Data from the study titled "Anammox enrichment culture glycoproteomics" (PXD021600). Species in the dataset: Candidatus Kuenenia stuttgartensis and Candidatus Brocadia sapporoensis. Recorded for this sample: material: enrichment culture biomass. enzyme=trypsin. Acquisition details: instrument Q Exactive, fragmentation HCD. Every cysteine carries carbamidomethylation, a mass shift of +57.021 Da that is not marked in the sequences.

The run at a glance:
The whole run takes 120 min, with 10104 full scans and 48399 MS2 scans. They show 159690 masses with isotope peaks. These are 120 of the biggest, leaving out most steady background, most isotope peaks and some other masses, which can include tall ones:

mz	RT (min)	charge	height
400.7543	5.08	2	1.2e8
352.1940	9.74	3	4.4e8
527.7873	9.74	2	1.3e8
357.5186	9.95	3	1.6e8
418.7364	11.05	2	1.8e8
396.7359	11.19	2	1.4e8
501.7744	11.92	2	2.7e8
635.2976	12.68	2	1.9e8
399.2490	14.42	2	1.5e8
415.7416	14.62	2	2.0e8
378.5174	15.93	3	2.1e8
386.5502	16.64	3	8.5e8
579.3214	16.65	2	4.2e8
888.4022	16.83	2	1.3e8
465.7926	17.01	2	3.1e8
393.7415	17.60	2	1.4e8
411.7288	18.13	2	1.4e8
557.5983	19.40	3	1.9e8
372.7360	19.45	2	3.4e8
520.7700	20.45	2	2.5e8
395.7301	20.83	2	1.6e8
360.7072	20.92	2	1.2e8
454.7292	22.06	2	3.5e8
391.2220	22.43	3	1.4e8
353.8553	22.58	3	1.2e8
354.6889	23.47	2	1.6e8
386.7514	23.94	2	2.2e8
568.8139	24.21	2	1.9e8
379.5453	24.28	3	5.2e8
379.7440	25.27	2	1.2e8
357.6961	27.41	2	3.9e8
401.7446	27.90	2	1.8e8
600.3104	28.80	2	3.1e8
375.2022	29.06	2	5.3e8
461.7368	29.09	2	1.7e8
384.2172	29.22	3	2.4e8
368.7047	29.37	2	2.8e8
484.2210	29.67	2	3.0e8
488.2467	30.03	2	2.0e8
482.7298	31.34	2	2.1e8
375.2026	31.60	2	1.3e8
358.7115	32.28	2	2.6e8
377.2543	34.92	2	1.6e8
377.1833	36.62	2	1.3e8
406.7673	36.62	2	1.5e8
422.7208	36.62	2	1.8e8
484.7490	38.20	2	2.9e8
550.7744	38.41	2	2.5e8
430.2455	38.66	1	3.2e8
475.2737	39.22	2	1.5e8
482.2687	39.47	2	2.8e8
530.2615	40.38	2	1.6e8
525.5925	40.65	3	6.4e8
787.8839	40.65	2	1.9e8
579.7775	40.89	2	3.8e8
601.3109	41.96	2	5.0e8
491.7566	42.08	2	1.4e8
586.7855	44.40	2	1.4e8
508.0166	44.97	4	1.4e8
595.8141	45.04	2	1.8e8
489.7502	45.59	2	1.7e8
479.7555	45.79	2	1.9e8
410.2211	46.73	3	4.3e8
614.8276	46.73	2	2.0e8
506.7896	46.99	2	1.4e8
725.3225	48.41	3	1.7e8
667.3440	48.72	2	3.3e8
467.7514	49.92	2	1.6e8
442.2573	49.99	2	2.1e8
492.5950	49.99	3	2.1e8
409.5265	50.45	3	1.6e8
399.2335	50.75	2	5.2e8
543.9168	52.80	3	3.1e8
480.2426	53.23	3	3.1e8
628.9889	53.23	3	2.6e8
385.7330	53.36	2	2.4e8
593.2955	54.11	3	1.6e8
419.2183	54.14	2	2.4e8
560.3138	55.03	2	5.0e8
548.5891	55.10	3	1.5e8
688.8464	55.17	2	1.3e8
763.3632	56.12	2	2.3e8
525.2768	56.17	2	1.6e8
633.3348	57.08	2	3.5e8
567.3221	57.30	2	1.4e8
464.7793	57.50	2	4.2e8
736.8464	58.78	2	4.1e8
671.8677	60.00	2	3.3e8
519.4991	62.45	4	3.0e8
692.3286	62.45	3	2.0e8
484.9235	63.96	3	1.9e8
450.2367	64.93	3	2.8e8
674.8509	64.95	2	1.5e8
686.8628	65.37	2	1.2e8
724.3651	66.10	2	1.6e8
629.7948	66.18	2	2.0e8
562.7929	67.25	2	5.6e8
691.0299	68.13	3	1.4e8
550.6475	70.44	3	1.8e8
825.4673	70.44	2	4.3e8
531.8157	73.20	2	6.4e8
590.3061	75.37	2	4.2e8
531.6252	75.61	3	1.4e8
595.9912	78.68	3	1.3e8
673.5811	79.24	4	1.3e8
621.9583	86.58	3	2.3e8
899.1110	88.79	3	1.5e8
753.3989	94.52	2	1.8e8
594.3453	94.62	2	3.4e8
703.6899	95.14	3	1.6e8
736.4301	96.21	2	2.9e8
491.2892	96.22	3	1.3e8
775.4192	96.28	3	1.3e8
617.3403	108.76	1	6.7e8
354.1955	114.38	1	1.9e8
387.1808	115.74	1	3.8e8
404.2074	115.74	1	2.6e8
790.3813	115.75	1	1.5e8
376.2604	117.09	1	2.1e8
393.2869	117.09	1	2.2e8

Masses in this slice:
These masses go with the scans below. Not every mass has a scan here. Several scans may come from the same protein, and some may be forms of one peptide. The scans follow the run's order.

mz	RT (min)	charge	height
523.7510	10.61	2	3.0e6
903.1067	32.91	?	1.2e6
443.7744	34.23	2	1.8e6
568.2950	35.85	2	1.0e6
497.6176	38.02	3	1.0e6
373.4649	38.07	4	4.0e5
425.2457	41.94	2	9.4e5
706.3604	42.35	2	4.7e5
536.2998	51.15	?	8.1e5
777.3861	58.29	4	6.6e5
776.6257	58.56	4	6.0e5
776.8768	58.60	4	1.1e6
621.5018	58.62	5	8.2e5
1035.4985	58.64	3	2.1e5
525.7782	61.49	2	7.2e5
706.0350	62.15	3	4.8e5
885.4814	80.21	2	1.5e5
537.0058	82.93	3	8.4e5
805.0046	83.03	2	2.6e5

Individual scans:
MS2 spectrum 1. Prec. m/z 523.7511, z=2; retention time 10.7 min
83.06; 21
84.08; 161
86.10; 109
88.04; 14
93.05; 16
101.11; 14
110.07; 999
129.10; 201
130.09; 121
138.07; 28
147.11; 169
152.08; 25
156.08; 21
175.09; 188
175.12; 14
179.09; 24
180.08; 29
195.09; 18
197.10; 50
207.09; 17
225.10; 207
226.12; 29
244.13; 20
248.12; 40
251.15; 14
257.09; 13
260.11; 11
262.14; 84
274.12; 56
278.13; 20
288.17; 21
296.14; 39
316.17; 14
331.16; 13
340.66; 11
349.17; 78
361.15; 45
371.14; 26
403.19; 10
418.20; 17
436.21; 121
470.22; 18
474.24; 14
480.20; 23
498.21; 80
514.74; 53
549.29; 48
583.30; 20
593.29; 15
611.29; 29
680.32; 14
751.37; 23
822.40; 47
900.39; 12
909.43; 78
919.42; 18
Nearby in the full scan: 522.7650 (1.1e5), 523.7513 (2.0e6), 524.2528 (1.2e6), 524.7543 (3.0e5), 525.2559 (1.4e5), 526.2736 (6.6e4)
Matched peaks: no ion series assigned
Peptide candidates: unknown

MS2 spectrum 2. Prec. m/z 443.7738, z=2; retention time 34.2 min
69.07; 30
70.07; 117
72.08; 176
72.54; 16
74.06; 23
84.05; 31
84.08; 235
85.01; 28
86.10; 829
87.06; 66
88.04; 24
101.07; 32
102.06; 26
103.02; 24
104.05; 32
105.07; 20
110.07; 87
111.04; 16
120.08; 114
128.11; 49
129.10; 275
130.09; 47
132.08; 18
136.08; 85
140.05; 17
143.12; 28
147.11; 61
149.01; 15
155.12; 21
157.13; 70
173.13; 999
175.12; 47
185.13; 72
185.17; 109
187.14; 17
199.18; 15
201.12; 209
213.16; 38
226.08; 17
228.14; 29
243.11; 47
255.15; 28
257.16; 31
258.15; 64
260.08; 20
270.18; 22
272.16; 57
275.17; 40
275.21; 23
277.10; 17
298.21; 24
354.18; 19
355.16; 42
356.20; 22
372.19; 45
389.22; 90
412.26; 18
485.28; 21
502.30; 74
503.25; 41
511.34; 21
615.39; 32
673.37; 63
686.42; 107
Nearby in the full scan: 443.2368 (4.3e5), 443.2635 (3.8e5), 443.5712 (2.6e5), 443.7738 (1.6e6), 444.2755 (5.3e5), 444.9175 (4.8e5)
Matched peaks: y1 +K 147.11 | y2 +Q 275.17 | y3 +N 389.22 | y4 +L 502.30 | y5 +L 615.39 | y6 +A 686.42 | b2 +SI 201.12 | b3 +A 272.16 | y1-H2O 129.10 | y1-NH3 130.09 | y2-H2O 257.16 | y2-NH3 258.15 | y3-NH3 372.19 | y4-NH3 485.28 | a2 173.13 | IA-CO internal 157.13 | IA internal 185.13 | LN internal 228.14 | NQ internal 243.11 | IAL internal 298.21 | ALLN internal 412.26 | Q-NH3 immonium 84.05 | K-NH3 immonium 84.08 | L/I immonium 86.10 | N immonium 87.06 | Q immonium 101.07
Peptide candidates:
* SIALLNQK, 0.99

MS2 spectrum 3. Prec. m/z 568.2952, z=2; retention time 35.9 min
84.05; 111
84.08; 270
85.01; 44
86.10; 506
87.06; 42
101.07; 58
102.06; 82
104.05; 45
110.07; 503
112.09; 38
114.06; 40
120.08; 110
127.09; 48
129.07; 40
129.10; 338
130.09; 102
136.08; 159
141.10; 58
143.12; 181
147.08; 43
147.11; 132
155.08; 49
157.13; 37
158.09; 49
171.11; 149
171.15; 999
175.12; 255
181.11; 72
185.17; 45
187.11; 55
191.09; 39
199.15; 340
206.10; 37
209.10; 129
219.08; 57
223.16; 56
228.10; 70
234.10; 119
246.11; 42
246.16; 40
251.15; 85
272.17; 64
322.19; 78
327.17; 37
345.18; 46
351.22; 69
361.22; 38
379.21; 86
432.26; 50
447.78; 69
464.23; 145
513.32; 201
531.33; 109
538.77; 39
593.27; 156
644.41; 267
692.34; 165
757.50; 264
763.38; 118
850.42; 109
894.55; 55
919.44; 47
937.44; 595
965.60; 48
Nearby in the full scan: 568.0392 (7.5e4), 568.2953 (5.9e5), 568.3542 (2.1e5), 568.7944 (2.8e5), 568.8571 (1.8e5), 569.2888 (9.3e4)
Matched peaks: y1 +R 175.12 | y2 +A 246.16 | y4 +SM 464.23 | y5 +E 593.27 | y6 +V 692.34 | y7 +A 763.38 | y8 +S 850.42 | y9 +S 937.44 | b2 +VV 199.15 | y1-NH3 158.09 | y9-H2O 919.44 | a2 171.15 | SSA-H2O internal 228.10 | SSA internal 246.11 | VSSA internal 345.18 | E-H2O immonium 84.05 | E immonium 102.06 | M immonium 104.05 | R-NH3 immonium 112.09
Peptide candidates:
* VVSSAVESMAR, 0.99

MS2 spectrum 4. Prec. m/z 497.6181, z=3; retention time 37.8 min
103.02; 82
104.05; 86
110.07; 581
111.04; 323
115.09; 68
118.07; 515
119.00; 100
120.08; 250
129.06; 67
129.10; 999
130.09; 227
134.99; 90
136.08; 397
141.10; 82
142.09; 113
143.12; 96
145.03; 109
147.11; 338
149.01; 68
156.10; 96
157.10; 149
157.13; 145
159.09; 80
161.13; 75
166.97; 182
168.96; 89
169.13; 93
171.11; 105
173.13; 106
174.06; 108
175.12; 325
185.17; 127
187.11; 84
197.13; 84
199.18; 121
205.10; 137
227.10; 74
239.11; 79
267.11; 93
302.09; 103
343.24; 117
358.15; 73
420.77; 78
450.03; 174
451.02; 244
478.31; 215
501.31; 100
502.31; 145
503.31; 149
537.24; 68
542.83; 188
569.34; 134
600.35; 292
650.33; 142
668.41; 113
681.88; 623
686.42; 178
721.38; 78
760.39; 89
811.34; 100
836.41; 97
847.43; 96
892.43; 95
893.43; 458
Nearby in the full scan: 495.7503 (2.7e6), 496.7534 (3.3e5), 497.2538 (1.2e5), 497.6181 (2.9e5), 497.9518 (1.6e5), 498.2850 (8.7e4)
Matched peaks: y1 +R 175.12 | y6 686.42 | y8²⁺ +LR 478.31 | y9²⁺ +E 542.83 | y10²⁺ +D 600.35 | y11²⁺ +Y 681.88 | y6-H2O 668.41 | Y immonium 136.08
Peptide candidates:
* KYDELRPVTITR, 0.99

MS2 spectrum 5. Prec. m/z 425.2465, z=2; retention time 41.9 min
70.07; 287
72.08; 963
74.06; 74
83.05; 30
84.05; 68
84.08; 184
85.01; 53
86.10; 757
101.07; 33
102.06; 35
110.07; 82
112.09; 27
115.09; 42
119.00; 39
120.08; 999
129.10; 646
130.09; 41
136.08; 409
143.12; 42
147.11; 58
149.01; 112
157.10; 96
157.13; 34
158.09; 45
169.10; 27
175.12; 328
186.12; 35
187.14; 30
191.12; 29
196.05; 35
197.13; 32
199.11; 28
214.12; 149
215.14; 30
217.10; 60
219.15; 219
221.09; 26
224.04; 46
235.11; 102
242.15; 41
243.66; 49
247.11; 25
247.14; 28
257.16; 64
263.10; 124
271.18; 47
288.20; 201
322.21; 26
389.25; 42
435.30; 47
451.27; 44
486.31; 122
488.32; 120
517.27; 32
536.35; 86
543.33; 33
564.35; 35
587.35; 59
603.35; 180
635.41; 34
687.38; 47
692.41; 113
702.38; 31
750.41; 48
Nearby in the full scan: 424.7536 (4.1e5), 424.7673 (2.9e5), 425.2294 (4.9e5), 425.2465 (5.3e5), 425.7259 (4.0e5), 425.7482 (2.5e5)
Matched peaks: y1 +R 175.12 | y4 +TIV 488.32 | y5 +D 603.35 | y6 +F 750.41 | b2 +VF 247.14 | y1-NH3 158.09 | y2-NH3 257.16 | a2 219.15 | TI-CO internal 187.14 | TI-H2O internal 197.13 | TI internal 215.14 | FD-CO internal 235.11 | FD internal 263.10 | V immonium 72.08 | T immonium 74.06 | L/I immonium 86.10 | R-NH3 immonium 112.09 | F immonium 120.08
Peptide candidates:
* VFDTIVR, 0.65
Probably co-isolated: GVGALYIR, charge 2, m/z 424.76; its peaks: b2 157.10 | b3 214.12 | y2 288.20 | y3 451.27 | y4 564.35 | y6 692.41

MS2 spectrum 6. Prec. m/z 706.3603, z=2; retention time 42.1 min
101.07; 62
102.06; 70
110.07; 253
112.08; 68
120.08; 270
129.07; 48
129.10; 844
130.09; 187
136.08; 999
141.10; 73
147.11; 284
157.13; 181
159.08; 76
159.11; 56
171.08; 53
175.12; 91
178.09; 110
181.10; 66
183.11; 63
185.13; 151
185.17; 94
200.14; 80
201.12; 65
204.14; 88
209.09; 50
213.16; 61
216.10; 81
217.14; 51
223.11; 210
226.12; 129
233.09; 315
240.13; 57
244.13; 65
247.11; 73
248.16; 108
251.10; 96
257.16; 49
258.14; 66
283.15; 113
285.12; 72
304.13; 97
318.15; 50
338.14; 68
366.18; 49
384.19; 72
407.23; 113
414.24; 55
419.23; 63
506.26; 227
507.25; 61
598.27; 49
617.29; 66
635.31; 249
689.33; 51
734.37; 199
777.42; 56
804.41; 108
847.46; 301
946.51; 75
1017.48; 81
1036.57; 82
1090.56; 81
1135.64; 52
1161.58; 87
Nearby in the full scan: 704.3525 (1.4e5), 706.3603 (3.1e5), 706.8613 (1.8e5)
Matched peaks: y1 +K 147.11 | y2 +T 248.16 | y4 +GN 419.23 | y5 +S 506.26 | y6 +E 635.31 | y7 +V 734.37 | y8 +L 847.46 | b2 +YS 251.10 | b8 777.42 | y1-H2O 129.10 | y1-NH3 130.09 | y6-H2O 617.29 | b2-H2O 233.09 | b3-H2O 304.13 | a2 223.11 | AG-CO internal 101.07 | AG internal 129.07 | SA internal 159.08 | VL-CO internal 185.17 | VL internal 213.16 | NT internal 216.10 | GSV-H2O internal 226.12 | GSV internal 244.13 | E immonium 102.06 | Y immonium 136.08
Peptide candidates:
* YSAGSVLVESGNTK, 0.99

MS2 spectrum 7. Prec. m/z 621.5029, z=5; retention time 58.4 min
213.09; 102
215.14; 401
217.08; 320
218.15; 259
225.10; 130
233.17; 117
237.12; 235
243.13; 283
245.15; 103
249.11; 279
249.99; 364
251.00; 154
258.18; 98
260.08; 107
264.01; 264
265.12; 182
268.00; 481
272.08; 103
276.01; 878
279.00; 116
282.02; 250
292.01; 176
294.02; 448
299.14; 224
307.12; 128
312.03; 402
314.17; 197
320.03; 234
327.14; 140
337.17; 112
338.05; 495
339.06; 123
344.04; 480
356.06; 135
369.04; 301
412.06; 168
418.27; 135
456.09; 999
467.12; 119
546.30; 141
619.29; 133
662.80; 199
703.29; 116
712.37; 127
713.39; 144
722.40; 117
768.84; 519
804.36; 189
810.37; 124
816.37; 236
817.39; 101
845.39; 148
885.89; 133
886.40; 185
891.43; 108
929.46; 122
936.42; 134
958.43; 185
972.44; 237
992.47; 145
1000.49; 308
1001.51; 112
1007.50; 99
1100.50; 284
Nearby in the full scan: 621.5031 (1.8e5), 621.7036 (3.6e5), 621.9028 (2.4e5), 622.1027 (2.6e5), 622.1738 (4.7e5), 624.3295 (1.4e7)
Matched peaks: y2 +AK 218.15 | y4 +SL 418.27 | y6 +YM 712.37 | y10 1100.50 | y11²⁺ +H 619.29 | y12²⁺ +S 662.80 | y14²⁺ +PD 768.84 | y15²⁺ +A 804.36 | y16²⁺ +Y 885.89 | y17²⁺ +T 936.42 | y7-NH3 810.37 | y16²⁺ isotope 886.40
Peptide candidates:
* LSESPSHGKPVITYAPDSHGSEDYMSLAK, 0.90

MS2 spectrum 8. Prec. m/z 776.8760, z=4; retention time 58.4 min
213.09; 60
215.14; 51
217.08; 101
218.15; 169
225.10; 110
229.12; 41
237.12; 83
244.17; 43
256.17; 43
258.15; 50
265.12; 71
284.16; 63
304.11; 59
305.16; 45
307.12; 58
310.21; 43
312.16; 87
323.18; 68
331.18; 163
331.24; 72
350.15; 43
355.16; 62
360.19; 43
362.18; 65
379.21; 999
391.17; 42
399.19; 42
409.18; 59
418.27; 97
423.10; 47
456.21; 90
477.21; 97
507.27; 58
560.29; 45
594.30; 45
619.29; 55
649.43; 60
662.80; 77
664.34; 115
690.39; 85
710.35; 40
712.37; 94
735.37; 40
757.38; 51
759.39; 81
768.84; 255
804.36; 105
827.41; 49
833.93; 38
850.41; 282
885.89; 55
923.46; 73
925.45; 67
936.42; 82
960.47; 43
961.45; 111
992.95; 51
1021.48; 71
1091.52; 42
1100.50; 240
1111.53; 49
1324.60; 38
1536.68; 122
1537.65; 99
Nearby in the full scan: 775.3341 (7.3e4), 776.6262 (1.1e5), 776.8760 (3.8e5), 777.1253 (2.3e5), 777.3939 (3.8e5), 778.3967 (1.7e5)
Matched peaks: y2 +AK 218.15 | y3 +L 331.24 | y4 +S 418.27 | y6 +YM 712.37 | y7 +D 827.41 | y10 +GSE 1100.50 | y11²⁺ +H 619.29 | y12 +S 1324.60 | y12²⁺ 662.80 | y14 +PD 1536.68 | y14²⁺ 768.84 | y15²⁺ +A 804.36 | y16²⁺ +Y 885.89 | y17²⁺ +T 936.42 | y18²⁺ +I 992.95 | y26³⁺ 925.45 | b9 923.46 | b11²⁺ +PV 560.29 | b3-H2O 312.16 | b4-H2O 399.19 | SES internal 304.11 | PVI internal 310.21 | HGK internal 323.18 | SPSH internal 409.18 | PSHGK internal 507.27
Peptide candidates:
* LSESPSHGKPVITYAPDSHGSEDYMSLAK via the M+1 peak, 0.99

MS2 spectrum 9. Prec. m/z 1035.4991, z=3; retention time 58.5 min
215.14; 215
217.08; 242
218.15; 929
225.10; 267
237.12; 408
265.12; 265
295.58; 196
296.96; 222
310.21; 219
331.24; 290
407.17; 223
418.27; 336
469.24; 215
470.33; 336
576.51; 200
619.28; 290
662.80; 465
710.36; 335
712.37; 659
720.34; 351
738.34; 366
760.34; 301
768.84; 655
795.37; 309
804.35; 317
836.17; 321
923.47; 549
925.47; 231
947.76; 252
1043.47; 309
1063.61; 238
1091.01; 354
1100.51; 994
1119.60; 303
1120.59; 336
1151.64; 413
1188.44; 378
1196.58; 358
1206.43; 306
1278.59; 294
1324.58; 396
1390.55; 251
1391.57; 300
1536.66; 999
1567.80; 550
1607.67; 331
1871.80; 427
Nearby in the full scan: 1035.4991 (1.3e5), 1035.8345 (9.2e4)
Matched peaks: y2 +AK 218.15 | y3 +L 331.24 | y4 +S 418.27 | y6 +YM 712.37 | y9 +SED 1043.47 | y10 +G 1100.51 | y11²⁺ +H 619.28 | y12 +S 1324.58 | y12²⁺ 662.80 | y14 +PD 1536.66 | y14²⁺ 768.84 | y15 +A 1607.67 | y15²⁺ 804.35 | y17 +TY 1871.80 | y20²⁺ +PVI 1091.01 | b7 738.34 | b8 +G 795.37 | b9 +K 923.47 | b11 +PV 1119.60 | b15 1567.80 | y14-NH3²⁺ 760.34 | b7-H2O 720.34 | b18-NH3²⁺ 925.47 | IT internal 215.14 | SE internal 217.08 | SH internal 225.10 | TY-CO internal 237.12 | TY internal 265.12 | PVI internal 310.21
Peptide candidates:
* LSESPSHGKPVITYAPDSHGSEDYMSLAK via the M+1 peak, 0.99

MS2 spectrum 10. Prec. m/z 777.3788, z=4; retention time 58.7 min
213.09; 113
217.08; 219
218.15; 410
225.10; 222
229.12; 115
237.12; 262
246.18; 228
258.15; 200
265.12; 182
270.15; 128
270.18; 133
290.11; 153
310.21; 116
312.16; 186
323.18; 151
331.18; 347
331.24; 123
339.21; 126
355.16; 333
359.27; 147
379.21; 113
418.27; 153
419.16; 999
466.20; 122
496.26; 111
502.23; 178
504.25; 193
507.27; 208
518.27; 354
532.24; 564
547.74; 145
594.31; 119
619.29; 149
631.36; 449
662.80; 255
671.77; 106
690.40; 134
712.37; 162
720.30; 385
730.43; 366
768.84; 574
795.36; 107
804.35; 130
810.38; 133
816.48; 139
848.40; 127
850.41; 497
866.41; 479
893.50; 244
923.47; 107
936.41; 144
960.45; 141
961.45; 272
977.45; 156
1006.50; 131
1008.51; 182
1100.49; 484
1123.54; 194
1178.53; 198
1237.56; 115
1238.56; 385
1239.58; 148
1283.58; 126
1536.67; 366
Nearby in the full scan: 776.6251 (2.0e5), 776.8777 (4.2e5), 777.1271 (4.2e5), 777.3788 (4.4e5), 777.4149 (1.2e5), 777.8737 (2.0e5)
Matched peaks: y2 +AK 218.15 | y3 +L 331.24 | y4 +S 418.27 | y6 +YM 712.37 | y10 1100.49 | y11 +H 1237.56 | y11²⁺ 619.29 | y12²⁺ +S 662.80 | y13²⁺ +D 720.30 | y14 +P 1536.67 | y14²⁺ 768.84 | y15²⁺ +A 804.35 | y17²⁺ +TY 936.41 | b8 795.36 | b9 +K 923.47 | y7-NH3 810.38 | b3-H2O 312.16 | PVI internal 310.21 | HGK internal 323.18 | PSHGK internal 507.27 | y11 isotope 1238.56
Peptide candidates:
* LSESPSHGKPVITYAPDSHGSEDYMSLAK via the M+3 peak, 0.90

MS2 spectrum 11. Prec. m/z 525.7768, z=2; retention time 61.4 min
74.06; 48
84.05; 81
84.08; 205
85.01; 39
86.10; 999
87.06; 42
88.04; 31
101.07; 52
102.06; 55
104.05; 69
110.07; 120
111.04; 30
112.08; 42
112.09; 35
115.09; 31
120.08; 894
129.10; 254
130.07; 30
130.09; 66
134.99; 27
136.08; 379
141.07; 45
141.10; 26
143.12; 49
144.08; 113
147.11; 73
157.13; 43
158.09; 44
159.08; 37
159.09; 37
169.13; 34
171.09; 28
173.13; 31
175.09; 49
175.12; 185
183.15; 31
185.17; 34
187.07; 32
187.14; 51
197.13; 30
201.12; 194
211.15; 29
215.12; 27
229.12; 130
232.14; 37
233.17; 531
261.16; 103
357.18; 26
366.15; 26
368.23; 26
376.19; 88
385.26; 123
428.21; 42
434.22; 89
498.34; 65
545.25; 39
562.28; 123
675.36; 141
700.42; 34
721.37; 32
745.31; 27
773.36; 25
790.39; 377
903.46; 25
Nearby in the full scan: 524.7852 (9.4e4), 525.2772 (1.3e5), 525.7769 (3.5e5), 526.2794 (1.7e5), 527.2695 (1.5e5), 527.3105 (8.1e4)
Matched peaks: y1 +R 175.12 | y2 +G 232.14 | y4 +AM 434.22 | y5 +Q 562.28 | y6 +I 675.36 | y7 +D 790.39 | y8 +I 903.46 | b2 +FI 261.16 | b3 +D 376.19 | y1-NH3 158.09 | y2-NH3 215.12 | y5-NH3 545.25 | y7-NH3 773.36 | a2 233.17 | ID-CO internal 201.12 | ID internal 229.12 | DIQ internal 357.18 | DIQA internal 428.21 | Q-NH3 immonium 84.05 | L/I immonium 86.10 | D immonium 88.04 | Q immonium 101.07 | M immonium 104.05 | R-NH3 immonium 112.09 | F immonium 120.08
Peptide candidates:
* FIDIQAMGR, 0.99

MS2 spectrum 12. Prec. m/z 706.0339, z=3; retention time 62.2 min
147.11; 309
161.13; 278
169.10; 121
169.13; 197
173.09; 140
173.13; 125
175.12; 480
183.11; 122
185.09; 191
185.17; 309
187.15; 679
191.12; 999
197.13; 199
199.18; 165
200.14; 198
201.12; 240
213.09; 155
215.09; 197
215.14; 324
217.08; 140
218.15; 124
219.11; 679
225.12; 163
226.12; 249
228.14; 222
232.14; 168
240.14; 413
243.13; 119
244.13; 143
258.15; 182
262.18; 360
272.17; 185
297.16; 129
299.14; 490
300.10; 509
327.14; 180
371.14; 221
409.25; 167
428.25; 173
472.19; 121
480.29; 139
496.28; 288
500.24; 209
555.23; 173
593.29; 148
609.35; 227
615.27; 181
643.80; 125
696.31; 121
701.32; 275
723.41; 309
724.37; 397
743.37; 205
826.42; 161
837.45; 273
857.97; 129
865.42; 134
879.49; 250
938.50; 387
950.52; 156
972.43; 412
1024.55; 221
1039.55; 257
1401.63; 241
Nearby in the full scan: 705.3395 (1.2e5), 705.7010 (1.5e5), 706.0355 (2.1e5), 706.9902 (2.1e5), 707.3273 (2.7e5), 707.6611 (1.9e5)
Matched peaks: no ion series assigned
Peptide candidates: no confident match

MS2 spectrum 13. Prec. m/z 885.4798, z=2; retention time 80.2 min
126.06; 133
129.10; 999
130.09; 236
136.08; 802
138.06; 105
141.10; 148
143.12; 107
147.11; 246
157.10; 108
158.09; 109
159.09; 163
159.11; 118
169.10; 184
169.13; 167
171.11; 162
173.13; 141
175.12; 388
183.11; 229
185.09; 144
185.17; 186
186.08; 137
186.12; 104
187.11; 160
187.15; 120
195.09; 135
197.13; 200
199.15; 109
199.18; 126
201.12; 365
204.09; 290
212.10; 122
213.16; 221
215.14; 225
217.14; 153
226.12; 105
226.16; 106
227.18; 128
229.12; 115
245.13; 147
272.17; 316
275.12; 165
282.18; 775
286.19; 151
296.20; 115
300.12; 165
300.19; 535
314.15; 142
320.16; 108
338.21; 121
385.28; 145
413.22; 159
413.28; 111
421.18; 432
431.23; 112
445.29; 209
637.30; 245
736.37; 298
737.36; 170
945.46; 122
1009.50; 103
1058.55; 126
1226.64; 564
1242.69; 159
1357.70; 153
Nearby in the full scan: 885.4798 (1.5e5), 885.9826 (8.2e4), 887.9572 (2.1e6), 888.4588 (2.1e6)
Matched peaks: y1 +K 147.11 | y8 945.46 | y9 +L 1058.55 | y11 +PA 1226.64 | b2 +IS 201.12 | b3 +V 300.19 | b4 +I 413.28 | y1-H2O 129.10 | y1-NH3 130.09 | b2-H2O 183.11 | b3-H2O 282.18 | a2 173.13 | a4 385.28 | IMPA internal 413.22 | SVIM internal 431.23
Peptide candidates:
* ISVIMPALNEEQNIAK, 0.90

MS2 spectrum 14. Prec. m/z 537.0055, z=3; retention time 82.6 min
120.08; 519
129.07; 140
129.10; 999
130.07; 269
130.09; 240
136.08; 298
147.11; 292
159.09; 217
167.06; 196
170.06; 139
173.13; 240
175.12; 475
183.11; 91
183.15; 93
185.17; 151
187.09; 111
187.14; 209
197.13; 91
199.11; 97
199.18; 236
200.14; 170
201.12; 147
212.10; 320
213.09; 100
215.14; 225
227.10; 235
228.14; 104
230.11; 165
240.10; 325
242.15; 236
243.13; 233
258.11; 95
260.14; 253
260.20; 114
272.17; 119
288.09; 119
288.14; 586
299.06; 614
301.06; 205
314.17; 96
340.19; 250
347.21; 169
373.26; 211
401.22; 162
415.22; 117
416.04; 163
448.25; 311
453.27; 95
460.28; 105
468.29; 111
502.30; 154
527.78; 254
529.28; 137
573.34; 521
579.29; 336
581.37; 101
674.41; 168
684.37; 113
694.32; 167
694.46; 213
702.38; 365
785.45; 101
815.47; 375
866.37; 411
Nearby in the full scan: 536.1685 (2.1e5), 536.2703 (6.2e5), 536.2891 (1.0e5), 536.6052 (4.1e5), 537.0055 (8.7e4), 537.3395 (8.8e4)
Matched peaks: y1 +K 147.11 | y2 +I 260.20 | y4 +EA 460.28 | y6 +TI 674.41 | b5 581.37 | b6 +I 694.46 | y1-H2O 129.10 | y1-NH3 130.09 | y7-NH3 785.45 | a2 199.18
Peptide candidates:
* ILKPEIIQTIEAIK, 0.90

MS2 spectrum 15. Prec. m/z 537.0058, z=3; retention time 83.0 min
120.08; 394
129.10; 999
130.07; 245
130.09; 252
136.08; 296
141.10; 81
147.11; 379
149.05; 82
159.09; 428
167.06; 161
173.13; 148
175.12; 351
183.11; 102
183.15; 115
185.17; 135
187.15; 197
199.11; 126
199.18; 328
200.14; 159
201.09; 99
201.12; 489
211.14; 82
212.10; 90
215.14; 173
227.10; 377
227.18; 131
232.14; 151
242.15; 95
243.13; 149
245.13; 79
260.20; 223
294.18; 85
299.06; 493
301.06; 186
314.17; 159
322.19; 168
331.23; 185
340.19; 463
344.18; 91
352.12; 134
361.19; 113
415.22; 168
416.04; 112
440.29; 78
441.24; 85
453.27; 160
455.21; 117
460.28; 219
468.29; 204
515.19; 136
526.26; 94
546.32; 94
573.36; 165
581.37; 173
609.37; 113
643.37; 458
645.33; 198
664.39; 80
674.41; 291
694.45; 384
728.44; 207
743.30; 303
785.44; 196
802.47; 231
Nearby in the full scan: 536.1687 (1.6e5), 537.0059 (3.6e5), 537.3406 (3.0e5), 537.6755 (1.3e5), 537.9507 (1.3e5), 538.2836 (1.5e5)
The same precursor as scan 14 and at about the same time. Recurring here: scan 14's b5, b6, y1, y2, y4 and y6.
Matched peaks: y1 +K 147.11 | y2 +I 260.20 | y3 +A 331.23 | y4 +E 460.28 | y5 +I 573.36 | y6 +T 674.41 | y7 +Q 802.47 | b2 +IL 227.18 | b5 +KPE 581.37 | b6 +I 694.45 | y1-H2O 129.10 | y1-NH3 130.09 | y7-NH3 785.44 | a2 199.18 | IEA internal 314.17 | PEI internal 340.19 | TIE internal 344.18 | TIEA internal 415.22 | PEII internal 453.27 | LKPE internal 468.29
Peptide candidates:
* ILKPEIIQTIEAIK, 0.99

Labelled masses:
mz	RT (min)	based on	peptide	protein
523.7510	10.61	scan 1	not assigned	-
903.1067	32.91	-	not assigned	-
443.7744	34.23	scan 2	SIALLNQK	parA
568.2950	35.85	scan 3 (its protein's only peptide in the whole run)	VVSSAVESMAR	atpE (rests on one peptide)
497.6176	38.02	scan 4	KYDELRPVTITR	rph
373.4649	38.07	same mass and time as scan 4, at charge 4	KYDELRPVTITR	rph
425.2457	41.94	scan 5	VFDTIVR (uncertain)	parA, if the peptide is right
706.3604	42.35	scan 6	YSAGSVLVESGNTK	rph
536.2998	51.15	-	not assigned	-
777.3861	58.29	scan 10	LSESPSHGKPVITYAPDSHGSEDYMSLAK via the M+3 peak	parA
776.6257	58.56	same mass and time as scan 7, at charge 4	LSESPSHGKPVITYAPDSHGSEDYMSLAK	parA
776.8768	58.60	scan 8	LSESPSHGKPVITYAPDSHGSEDYMSLAK via the M+1 peak	parA
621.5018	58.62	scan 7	LSESPSHGKPVITYAPDSHGSEDYMSLAK	parA
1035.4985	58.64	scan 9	LSESPSHGKPVITYAPDSHGSEDYMSLAK via the M+1 peak	parA
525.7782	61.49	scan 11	FIDIQAMGR	exbB
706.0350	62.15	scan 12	not assigned	-
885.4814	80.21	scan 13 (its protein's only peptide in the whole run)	ISVIMPALNEEQNIAK	Similar to dolichyl-phosphate beta-D-mannosyltransferase (Q1PW01) (rests on one peptide)
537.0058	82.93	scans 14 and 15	ILKPEIIQTIEAIK	exbB
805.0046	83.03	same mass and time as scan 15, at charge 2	ILKPEIIQTIEAIK	exbB

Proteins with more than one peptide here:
- Scans 2, 7, 8, 9 and 10: 2 peptides of Similar to chromosome partitioning protein ParA (parA, Q1PY47, Kuenenia stuttgartiensis). These scans cover residues 3-10 and 218-246 of its 257 residues. Scan 5 may belong here too.
- Scans 4 and 6: 2 peptides of Ribonuclease PH (rph, A0A6G7GW30, Kuenenia stuttgartiensis). These scans cover residues 7-18 and 23-36 of its 238 residues.
- Scans 11, 14 and 15: 2 peptides of MotA/TolQ/ExbB proton channel family protein (exbB, Q1PWB7, Kuenenia stuttgartiensis). These scans cover residues 37-50 and 88-96 of its 201 residues.